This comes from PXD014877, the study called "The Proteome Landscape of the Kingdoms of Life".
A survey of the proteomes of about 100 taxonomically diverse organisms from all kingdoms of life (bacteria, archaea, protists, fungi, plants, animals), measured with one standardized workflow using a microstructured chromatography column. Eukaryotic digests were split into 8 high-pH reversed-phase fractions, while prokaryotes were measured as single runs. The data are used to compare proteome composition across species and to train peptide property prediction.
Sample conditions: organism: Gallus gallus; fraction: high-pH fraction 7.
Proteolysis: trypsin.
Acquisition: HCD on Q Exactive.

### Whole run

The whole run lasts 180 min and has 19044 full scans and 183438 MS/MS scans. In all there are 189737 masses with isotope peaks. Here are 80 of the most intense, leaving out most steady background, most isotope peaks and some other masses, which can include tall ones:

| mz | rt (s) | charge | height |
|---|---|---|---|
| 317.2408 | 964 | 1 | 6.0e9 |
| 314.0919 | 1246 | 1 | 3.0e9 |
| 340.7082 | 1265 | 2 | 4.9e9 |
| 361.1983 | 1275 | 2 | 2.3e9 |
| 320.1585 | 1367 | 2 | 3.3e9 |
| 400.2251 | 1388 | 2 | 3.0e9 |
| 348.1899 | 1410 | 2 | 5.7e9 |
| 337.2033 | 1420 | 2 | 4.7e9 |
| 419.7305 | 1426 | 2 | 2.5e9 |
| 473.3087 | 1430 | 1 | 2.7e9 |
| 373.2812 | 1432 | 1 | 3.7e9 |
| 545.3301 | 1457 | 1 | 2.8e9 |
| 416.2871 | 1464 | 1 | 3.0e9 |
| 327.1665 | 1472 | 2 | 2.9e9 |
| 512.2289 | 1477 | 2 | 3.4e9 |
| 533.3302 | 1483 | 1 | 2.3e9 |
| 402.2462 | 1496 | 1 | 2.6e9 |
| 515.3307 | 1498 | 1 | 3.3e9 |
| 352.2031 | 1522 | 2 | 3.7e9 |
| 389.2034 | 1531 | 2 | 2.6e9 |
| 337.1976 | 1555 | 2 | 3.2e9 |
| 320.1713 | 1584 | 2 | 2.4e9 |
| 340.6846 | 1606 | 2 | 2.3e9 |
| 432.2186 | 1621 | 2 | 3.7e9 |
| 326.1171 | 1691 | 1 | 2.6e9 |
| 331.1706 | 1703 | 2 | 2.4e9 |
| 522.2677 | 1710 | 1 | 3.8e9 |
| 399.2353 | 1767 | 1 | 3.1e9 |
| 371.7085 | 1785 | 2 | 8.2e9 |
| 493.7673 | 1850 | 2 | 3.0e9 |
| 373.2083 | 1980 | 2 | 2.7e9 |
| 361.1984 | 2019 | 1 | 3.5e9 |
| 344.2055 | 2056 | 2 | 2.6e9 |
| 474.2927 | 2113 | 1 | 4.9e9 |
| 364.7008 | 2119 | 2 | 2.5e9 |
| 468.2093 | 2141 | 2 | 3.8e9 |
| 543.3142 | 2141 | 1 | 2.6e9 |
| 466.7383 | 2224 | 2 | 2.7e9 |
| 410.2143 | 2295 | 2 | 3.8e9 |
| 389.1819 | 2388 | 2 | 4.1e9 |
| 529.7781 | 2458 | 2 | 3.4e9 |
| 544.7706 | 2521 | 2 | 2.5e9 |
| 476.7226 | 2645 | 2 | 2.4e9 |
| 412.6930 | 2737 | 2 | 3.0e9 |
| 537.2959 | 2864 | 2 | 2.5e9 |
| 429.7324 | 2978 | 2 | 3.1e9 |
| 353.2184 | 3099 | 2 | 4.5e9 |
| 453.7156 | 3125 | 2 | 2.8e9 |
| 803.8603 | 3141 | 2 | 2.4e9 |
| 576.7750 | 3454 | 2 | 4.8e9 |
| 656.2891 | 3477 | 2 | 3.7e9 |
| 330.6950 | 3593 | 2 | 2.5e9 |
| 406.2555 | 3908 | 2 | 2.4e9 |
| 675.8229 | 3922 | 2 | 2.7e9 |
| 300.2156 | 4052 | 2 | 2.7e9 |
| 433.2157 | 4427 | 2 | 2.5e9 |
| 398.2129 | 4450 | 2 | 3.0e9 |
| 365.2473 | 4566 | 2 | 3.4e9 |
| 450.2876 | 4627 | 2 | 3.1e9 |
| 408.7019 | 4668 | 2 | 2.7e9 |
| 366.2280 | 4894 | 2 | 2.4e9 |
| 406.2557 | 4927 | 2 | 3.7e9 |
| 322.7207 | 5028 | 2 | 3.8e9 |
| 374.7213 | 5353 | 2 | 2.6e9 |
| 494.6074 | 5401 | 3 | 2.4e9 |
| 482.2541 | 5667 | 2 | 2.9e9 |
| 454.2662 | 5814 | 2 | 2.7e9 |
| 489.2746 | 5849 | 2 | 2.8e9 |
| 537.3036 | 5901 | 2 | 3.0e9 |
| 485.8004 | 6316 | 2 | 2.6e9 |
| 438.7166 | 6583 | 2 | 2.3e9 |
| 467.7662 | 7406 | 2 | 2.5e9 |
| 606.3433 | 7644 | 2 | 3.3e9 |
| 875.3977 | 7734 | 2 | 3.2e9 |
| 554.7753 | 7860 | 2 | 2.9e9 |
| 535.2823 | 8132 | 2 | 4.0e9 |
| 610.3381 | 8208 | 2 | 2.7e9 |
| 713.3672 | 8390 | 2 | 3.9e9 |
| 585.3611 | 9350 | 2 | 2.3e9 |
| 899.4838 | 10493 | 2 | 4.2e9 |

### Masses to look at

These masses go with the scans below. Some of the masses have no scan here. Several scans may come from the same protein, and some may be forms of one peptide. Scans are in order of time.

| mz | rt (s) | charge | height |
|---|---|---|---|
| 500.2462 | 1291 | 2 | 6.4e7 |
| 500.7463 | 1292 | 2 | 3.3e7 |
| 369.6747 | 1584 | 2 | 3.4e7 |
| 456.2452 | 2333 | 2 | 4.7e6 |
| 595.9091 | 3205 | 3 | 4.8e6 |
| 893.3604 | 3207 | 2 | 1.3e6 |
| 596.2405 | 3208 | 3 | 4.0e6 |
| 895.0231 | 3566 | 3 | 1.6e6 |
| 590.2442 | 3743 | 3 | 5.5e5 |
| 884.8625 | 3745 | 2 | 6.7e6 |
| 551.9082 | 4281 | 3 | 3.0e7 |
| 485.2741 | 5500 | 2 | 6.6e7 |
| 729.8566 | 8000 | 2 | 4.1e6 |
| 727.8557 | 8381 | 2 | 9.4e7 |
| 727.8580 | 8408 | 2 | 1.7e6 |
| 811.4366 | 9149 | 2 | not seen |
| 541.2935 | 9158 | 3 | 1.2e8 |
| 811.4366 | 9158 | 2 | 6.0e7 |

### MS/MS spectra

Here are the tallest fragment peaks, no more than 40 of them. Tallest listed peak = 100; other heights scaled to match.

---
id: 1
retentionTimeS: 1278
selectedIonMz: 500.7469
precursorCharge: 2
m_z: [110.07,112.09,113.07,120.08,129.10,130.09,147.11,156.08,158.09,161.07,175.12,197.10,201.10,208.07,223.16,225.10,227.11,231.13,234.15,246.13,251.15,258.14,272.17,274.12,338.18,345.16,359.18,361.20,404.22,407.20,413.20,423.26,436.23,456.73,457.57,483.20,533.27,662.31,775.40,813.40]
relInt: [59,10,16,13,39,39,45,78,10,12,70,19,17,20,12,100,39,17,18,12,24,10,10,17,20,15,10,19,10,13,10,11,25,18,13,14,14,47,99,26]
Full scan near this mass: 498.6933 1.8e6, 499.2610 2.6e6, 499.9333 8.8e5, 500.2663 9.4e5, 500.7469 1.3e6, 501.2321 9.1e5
Fragment assignments:
ion	m/z
y1	175.12
y3	404.22
y4	533.27
y5	662.31
y6	775.40
y7(2+)	456.73
b2	225.10
b3	338.18
y1-17	158.09
a2	197.10
internal HL-28	223.16
internal HL	251.15
Imm-H	110.07
Imm-R-17	112.09
Assignment: SHLEETQR at M+1
Probability: 99%
Source protein: Regulator of microtubule dynamics protein 3 (RMDN3, A0A8V0ZZC4)

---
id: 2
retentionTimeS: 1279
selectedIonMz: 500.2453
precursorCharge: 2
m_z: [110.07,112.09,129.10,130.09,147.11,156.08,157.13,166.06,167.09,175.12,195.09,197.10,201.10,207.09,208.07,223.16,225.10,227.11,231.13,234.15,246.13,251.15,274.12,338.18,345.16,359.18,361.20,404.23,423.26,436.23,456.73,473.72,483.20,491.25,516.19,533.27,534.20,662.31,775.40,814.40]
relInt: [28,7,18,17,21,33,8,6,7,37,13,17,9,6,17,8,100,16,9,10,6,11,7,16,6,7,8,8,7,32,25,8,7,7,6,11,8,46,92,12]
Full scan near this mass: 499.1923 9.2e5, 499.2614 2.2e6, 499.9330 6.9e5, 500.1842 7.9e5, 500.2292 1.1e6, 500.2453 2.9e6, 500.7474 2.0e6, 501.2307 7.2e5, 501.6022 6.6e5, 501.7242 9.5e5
Fragment assignments:
ion	m/z
y1	175.12
y3	404.23
y4	533.27
y5	662.31
y6	775.40
y7(2+)	456.73
b2	225.10
b3	338.18
b2-18	207.09
a2	197.10
p-18(2+)	491.25
internal HL-28	223.16
internal HL	251.15
Imm-H	110.07
Imm-R-17	112.09
Assignment: SHLEETQR
Probability: 99%
Source protein: Regulator of microtubule dynamics protein 3 (RMDN3, A0A8V0ZZC4)

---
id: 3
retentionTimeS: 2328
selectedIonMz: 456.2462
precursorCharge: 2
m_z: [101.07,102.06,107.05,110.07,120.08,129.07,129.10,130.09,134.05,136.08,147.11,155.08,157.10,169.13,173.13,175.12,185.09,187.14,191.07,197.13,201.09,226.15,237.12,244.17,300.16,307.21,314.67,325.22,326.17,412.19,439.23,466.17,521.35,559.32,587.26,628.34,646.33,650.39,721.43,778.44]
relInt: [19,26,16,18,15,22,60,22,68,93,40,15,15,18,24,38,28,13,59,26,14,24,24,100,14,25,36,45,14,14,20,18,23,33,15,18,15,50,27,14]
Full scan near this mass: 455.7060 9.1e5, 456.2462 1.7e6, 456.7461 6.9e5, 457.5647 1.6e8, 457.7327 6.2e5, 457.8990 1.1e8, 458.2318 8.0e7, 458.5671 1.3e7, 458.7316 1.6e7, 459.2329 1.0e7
Fragment assignments:
ion	m/z
y1	134.05
y2	191.07
y6	587.26
b2	226.15
b3	325.22
b5	521.35
b6	650.39
b7	721.43
b8	778.44
b3-18	307.21
internal VEA	300.16
internal PVE	326.17
Imm-E	102.06
Assignment: KPVPVEAGD
Probability: 99%
Source protein: Regulator of microtubule dynamics protein 3 (RMDN3, A0A8V0ZZC4)

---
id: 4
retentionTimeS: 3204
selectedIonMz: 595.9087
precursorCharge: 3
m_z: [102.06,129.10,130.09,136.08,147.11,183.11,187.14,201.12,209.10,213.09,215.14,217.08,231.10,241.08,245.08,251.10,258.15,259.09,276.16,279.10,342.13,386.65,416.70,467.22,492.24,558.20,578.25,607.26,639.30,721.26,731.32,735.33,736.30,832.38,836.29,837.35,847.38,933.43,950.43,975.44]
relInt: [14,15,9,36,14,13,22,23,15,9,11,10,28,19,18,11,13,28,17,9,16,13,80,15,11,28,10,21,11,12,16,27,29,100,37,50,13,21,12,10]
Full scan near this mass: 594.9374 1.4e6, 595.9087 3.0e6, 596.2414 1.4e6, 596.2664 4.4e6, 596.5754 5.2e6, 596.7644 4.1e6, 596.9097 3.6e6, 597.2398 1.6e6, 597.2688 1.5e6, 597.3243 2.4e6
Fragment assignments:
ion	m/z
y1	147.11
y2	276.16
y4	492.24
y5	607.26
y6	736.30
y7	837.35
y8	950.43
b2	209.10
b5	558.20
b6	721.26
b7	836.29
y1-18	129.10
y1-17	130.09
y2-18	258.15
Imm-E	102.06
Imm-Y	136.08
Assignment: AHSDM(+15.99)YDITEDTDEK
Probability: 99%
Source protein: Regulator of microtubule dynamics protein 3 (RMDN3, A0A8V0ZZC4)

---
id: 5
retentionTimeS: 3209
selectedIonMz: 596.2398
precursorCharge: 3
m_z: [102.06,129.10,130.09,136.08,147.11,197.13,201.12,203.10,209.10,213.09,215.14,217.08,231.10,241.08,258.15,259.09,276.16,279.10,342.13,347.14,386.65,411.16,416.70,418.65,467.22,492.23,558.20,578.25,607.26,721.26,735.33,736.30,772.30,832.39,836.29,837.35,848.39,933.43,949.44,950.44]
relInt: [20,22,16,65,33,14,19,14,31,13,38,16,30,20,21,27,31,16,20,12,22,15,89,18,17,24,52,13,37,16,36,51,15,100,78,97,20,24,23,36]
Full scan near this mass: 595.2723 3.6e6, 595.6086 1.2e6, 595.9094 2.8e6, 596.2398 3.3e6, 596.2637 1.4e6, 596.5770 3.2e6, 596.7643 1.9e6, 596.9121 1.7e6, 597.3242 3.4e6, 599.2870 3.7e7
Fragment assignments:
ion	m/z
y1	147.11
y2	276.16
y4	492.23
y5	607.26
y6	736.30
y7	837.35
y8	950.44
b2	209.10
b4	411.16
b5	558.20
b6	721.26
b7	836.29
b7(2+)	418.65
y1-18	129.10
y1-17	130.09
y2-18	258.15
internal IT-18	197.13
internal TE-28	203.10
internal TE-18	213.09
internal IT	215.14
internal DT	217.08
internal TE	231.10
internal YD	279.10
Imm-E	102.06
Imm-Y	136.08
Assignment: AHSDM(+15.99)YDITEDTDEK at M+1
Probability: 90%
Source protein: Regulator of microtubule dynamics protein 3 (RMDN3, A0A8V0ZZC4)

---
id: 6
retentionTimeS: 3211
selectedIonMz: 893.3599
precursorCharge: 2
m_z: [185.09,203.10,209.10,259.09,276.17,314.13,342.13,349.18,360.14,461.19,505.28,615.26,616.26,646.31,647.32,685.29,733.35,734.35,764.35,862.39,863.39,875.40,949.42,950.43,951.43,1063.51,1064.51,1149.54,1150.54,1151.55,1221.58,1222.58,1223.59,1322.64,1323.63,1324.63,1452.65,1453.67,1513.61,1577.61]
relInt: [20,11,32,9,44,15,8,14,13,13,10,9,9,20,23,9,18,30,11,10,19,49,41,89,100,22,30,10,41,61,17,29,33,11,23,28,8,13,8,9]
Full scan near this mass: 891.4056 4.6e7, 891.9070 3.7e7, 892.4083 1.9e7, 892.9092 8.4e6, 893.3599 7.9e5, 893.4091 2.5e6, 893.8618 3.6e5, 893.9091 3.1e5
Fragment assignments:
ion	m/z
y8	950.43
y13	1577.61
b2	209.10
y13-64	1513.61
y8 isotope	951.43
Assignment: AHSDM(+15.99)YDITEDTDEK
Probability: 45%
Lower-ranked matches: TETESHSNM(+15.99)RC(+57.02)TC(+57.02)R at M+1 (10%); something else (45%)
Source protein: Regulator of microtubule dynamics protein 3 (RMDN3, A0A8V0ZZC4), if the peptide is right

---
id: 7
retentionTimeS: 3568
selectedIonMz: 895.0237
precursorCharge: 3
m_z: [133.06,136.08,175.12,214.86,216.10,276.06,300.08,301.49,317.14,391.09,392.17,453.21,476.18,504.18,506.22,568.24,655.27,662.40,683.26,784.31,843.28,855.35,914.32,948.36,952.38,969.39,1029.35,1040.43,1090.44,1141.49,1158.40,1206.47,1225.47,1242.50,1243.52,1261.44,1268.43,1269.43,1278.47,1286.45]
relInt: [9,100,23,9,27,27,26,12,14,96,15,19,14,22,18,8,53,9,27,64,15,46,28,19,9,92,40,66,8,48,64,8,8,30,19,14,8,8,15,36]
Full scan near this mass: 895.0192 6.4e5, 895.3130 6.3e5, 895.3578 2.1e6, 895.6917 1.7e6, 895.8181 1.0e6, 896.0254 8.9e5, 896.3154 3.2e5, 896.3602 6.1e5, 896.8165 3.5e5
Fragment assignments:
ion	m/z
y1	175.12
y3	453.21
y4	568.24
y5	655.27
y6	784.31
y7	855.35
y8	969.39
y9	1040.43
y10	1141.49
b3	216.10
b4	317.14
b10	948.36
b14	1278.47
y23-18(2+)	1225.47
b14-17	1261.44
Imm-Y	136.08
Assignment: SGATNTDDGESEGGYTTANAESDYDR
Probability: 99%
Source protein: Regulator of microtubule dynamics protein 3 (RMDN3, A0A8V0ZZC4)

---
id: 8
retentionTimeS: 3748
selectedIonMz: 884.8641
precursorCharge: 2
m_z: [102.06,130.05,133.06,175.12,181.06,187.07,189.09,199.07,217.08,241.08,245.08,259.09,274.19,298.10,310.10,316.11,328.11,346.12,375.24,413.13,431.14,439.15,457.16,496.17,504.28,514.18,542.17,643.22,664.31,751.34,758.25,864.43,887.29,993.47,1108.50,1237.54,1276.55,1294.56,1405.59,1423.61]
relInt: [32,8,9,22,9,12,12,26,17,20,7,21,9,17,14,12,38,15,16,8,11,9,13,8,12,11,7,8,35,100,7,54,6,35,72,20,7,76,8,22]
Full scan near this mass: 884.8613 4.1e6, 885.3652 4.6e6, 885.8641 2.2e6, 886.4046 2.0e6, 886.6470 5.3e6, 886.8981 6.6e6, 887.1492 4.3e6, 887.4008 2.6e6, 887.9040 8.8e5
Fragment assignments:
ion	m/z
y1	175.12
y2	274.19
y3	375.24
y4	504.28
y5	664.31
y6	751.34
y7	864.43
y8	993.47
y9	1108.50
y10	1237.54
y11	1294.56
y12	1423.61
b2	217.08
b3	346.12
y11-18	1276.55
y12-18	1405.59
b2-18	199.07
b3-18	328.11
b4-18	457.16
b5-18	514.18
b6-18	643.22
b7-18	758.25
b8-18	887.29
a1	102.06
a2	189.09
internal EG	187.07
internal EE-18	241.08
internal ED	245.08
internal EE	259.09
internal EEG-18	298.10
internal EEG	316.11
internal EGED	431.14
Assignment: ESEEGEDELSC(+57.02)ETVR
Probability: 99%
Source protein: Regulator of microtubule dynamics protein 3 (RMDN3, A0A8V0ZZC4)

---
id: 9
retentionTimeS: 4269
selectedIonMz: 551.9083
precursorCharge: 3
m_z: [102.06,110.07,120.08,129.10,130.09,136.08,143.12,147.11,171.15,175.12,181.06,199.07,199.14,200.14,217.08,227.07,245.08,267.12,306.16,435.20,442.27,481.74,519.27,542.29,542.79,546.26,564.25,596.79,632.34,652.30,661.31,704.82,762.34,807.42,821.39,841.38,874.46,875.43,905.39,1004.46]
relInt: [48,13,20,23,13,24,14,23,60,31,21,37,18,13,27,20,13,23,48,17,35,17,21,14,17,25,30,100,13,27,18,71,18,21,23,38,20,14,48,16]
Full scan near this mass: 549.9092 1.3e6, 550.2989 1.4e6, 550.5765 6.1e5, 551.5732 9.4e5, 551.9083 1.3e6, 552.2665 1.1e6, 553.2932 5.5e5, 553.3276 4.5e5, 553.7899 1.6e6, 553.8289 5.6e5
Fragment assignments:
ion	m/z
y1	175.12
y2	306.16
y3	435.20
y4	564.25
y7(2+)	481.74
y8(2+)	546.26
y9(2+)	596.79
y10(2+)	661.31
y11(2+)	704.82
y12(2+)	762.34
b2	245.08
y10-18(2+)	652.30
b2-18	227.07
a1	102.06
a2	217.08
Assignment: EDSETERELEEMR at M+1
Probability: 99%
Source protein: Regulator of microtubule dynamics protein 3 (RMDN3, A0A8V0ZZC4)

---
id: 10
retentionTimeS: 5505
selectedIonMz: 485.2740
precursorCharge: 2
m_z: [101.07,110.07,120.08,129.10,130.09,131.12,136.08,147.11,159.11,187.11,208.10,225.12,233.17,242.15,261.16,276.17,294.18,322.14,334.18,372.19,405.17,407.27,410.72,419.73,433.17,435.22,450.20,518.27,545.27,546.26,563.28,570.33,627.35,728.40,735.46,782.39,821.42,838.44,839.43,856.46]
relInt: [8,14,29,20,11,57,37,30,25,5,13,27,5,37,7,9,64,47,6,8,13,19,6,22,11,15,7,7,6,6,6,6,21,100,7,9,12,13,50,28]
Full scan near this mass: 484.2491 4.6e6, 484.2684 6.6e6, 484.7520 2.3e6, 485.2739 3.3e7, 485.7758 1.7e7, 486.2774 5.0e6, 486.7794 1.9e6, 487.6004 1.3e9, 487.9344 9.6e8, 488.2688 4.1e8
Fragment assignments:
ion	m/z
y1	147.11
y2	294.18
y4	570.33
y5	627.35
y6	728.40
y7	856.46
b2	242.15
b5	563.28
y1-18	129.10
y1-17	130.09
y2-18	276.17
y7-18	838.44
y7-17	839.43
y7-18(2+)	419.73
b2-17	225.12
b5-18	545.27
b5-17	546.26
internal IF-28	233.17
internal IF	261.16
internal TGY	322.14
internal GYI	334.18
internal TGYI	435.22
internal QTGY	450.20
Imm-Q	101.07
Imm-F	120.08
Imm-Y	136.08
Assignment: IQTGYIFK
Probability: 99%
Source protein: Regulator of microtubule dynamics protein 3 (RMDN3, A0A8V0ZZC4)

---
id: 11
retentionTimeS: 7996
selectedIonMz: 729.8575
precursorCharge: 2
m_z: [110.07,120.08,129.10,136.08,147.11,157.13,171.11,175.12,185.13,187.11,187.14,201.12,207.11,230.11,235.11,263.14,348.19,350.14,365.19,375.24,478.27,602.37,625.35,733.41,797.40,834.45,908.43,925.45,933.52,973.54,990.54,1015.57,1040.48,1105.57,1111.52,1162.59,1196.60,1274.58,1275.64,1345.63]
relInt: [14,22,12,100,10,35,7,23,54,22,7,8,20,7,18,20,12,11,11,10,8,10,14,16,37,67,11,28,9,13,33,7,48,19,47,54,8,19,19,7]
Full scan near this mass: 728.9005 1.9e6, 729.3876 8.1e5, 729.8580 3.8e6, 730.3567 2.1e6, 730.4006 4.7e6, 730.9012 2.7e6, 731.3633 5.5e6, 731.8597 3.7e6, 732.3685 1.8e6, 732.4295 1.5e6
Fragment assignments:
ion	m/z
y1	175.12
y2	365.19
y3	478.27
y4	625.35
y6	797.40
y7	925.45
y8	1040.48
y9	1111.52
y10	1274.58
y11	1345.63
b2	185.13
b3	348.19
y7-17	908.43
a2	157.13
internal AY-28	207.11
internal AY	235.11
internal YAD	350.14
Imm-F	120.08
Imm-Y	136.08
Assignment: LAYADQGDFLW(+3.99)R
Probability: 90%
Source protein: Regulator of microtubule dynamics protein 3 (RMDN3, A0A8V0ZZC4)

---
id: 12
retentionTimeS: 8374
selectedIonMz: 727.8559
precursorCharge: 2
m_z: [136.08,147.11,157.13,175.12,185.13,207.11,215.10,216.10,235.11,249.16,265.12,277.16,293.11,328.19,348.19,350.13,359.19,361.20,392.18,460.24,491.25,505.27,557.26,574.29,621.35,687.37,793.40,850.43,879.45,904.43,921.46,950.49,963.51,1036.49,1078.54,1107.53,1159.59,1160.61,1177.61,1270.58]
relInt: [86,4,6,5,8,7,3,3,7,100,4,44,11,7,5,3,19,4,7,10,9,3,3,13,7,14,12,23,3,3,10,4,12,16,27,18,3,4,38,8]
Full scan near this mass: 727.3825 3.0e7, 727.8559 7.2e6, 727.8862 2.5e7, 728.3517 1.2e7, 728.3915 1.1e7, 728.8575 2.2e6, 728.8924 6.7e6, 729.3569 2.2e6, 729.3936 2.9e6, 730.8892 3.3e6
Compared with scan 11, the neutral mass is about 4.00 Da lighter. Shared peaks include scan 11's b2, b3 and y1. Shifted by that mass: that scan's y4 to 621.35, y6 to 793.40, y7 to 921.46, y8 to 1036.49, y9 to 1107.53.
Fragment assignments:
ion	m/z
y1	175.12
y2	361.20
y4	621.35
y6	793.40
y7	921.46
y8	1036.49
y9	1107.53
y10	1270.58
b2	185.13
b3	348.19
y7-17	904.43
a2	157.13
internal YAD	350.13
Imm-Y	136.08
Assignment: LAYADQGDFLWR
Probability: 99%
Source protein: Regulator of microtubule dynamics protein 3 (RMDN3, A0A8V0ZZC4)

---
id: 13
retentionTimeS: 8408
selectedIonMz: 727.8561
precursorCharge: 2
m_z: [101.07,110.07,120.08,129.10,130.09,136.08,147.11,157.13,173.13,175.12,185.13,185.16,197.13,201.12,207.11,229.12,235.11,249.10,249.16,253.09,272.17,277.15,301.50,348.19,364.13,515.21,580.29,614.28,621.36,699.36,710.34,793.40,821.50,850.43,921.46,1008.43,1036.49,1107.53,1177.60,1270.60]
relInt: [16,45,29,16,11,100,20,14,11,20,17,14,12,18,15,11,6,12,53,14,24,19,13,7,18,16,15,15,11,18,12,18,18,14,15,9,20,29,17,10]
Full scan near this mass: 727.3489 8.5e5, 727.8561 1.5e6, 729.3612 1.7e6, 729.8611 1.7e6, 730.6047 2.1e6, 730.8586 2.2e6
Same precursor as scan 12. Recurring here: scan 12's b3, y1, y4, y6, y7, y8, y9 and y10.
Fragment assignments:
ion	m/z
y1	175.12
y4	621.36
y6	793.40
y7	921.46
y8	1036.49
y9	1107.53
y10	1270.60
b2	185.13
b3	348.19
a2	157.13
Imm-Q	101.07
Imm-F	120.08
Imm-Y	136.08
Assignment: LAYADQGDFLWR
Probability: 99%
Source protein: Regulator of microtubule dynamics protein 3 (RMDN3, A0A8V0ZZC4)

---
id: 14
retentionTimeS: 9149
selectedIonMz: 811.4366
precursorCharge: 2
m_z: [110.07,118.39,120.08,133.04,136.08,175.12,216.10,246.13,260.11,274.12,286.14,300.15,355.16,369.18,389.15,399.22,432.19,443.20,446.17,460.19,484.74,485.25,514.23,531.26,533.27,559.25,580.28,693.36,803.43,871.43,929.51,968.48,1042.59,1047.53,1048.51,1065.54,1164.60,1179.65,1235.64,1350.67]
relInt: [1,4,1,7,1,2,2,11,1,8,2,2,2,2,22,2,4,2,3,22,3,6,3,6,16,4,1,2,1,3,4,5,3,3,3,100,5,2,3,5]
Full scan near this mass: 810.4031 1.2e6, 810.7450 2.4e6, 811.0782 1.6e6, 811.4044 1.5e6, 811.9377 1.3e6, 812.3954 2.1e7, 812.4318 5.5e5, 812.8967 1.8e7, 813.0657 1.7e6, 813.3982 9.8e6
Fragment assignments:
ion	m/z
y1	175.12
y9	929.51
y10	1042.59
y11	1179.65
b5	580.28
b6	693.36
Imm-H	110.07
Assignment: NSLQHLAADIVGEVR
Probability: 90%
Source protein: Regulator of microtubule dynamics protein 3 (RMDN3, A0A8V0ZZC4)
Likely interfering peptide: C(+57.02)LDAVPPSAIDYFR [z=2] - b2 274.12, b3 389.15, b4 460.19, y3 485.25, b5 559.25, y7 871.43, y8 968.48, y9 1065.54, y10 1164.60, y11 1235.64, y12 1350.67

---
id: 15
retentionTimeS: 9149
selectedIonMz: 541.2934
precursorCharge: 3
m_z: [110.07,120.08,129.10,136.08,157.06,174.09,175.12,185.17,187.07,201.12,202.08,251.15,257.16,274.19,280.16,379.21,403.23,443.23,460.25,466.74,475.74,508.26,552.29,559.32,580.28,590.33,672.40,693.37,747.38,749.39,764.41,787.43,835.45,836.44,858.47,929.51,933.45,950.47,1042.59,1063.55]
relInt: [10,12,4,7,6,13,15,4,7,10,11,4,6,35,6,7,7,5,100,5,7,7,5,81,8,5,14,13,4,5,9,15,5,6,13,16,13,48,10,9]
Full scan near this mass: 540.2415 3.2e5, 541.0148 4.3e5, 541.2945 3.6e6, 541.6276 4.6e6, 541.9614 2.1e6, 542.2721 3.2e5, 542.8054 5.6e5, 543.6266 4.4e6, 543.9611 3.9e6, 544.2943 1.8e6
The same neutral mass as scan 14, at another charge and at about the same time. The peaks in common include scan 14's b5, b6, y1, y9 and y10.
Fragment assignments:
ion	m/z
y1	175.12
y2	274.19
y3	403.23
y4	460.25
y5	559.32
y5(2+)	280.16
y6	672.40
y7	787.43
y8	858.47
y9	929.51
y10	1042.59
y11(2+)	590.33
b2	202.08
b4	443.23
b5	580.28
b6	693.37
b7	764.41
b8	835.45
b9	950.47
b9(2+)	475.74
b10	1063.55
y2-17	257.16
b7-17	747.38
b9-17	933.45
b9-18(2+)	466.74
a2	174.09
a5	552.29
internal AD	187.07
internal SL	201.12
internal HL	251.15
internal LQH	379.21
Imm-H	110.07
Assignment: NSLQHLAADIVGEVR
Probability: 99%
Source protein: Regulator of microtubule dynamics protein 3 (RMDN3, A0A8V0ZZC4)

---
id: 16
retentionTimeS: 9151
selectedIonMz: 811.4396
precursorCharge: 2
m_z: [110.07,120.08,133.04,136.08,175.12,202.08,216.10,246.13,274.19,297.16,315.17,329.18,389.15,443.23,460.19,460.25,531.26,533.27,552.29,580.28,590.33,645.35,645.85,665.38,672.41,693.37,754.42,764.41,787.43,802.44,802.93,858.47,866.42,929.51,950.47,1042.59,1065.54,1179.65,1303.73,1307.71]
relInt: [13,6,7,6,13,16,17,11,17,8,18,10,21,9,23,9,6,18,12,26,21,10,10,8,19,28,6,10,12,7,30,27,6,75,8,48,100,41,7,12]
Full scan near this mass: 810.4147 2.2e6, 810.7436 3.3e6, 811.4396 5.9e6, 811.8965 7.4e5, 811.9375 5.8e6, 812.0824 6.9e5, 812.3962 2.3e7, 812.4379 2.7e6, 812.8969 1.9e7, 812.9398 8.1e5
The same precursor as scan 14 and at about the same time. Recurring here: that scan's b5, b6, y1, y9, y10 and y11.
Fragment assignments:
ion	m/z
y1	175.12
y2	274.19
y4	460.25
y6	672.41
y7	787.43
y8	858.47
y9	929.51
y10	1042.59
y11	1179.65
y11(2+)	590.33
y12	1307.71
y14(2+)	754.42
b2	202.08
b3	315.17
b4	443.23
b5	580.28
b6	693.37
b7	764.41
b9	950.47
y12-18(2+)	645.35
y12-17(2+)	645.85
b3-18	297.16
a5	552.29
a6	665.38
p-18(2+)	802.44
p-17(2+)	802.93
internal SLQ	329.18
Imm-H	110.07
Assignment: NSLQHLAADIVGEVR
Probability: 99%
Source protein: Regulator of microtubule dynamics protein 3 (RMDN3, A0A8V0ZZC4)

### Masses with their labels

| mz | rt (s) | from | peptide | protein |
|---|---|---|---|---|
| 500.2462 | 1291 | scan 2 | SHLEETQR | RMDN3 |
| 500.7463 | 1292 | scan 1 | SHLEETQR at M+1 | RMDN3 |
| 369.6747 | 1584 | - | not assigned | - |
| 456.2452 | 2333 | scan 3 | KPVPVEAGD | RMDN3 |
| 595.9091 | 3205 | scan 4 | AHSDM(+15.99)YDITEDTDEK | RMDN3 |
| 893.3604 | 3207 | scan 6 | AHSDM(+15.99)YDITEDTDEK (only a guess) | RMDN3, if the peptide is right |
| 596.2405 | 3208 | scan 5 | AHSDM(+15.99)YDITEDTDEK at M+1 | RMDN3 |
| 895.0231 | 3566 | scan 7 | SGATNTDDGESEGGYTTANAESDYDR | RMDN3 |
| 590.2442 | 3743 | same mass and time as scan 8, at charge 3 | ESEEGEDELSC(+57.02)ETVR | RMDN3 |
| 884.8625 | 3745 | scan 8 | ESEEGEDELSC(+57.02)ETVR | RMDN3 |
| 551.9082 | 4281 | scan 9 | EDSETERELEEMR at M+1 | RMDN3 |
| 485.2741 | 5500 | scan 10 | IQTGYIFK | RMDN3 |
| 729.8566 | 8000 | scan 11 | LAYADQGDFLW(+3.99)R | RMDN3 |
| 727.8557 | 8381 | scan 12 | LAYADQGDFLWR | RMDN3 |
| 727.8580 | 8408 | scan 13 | LAYADQGDFLWR | RMDN3 |
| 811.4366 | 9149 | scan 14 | NSLQHLAADIVGEVR | RMDN3 |
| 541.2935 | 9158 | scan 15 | NSLQHLAADIVGEVR | RMDN3 |
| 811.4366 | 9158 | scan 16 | NSLQHLAADIVGEVR | RMDN3 |

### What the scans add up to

- Scans 1, 2, 3, 4, 5, 7, 8, 9, 10, 11, 12, 13, 14, 15 and 16: 9 peptides of Regulator of microtubule dynamics protein 3 (RMDN3, A0A8V0ZZC4). These scans cover residues 30-38, 77-99, 127-152, 157-171, 228-239, 243-257, 302-309 and 435-447 of its 452 residues. Scan 6 may belong here too.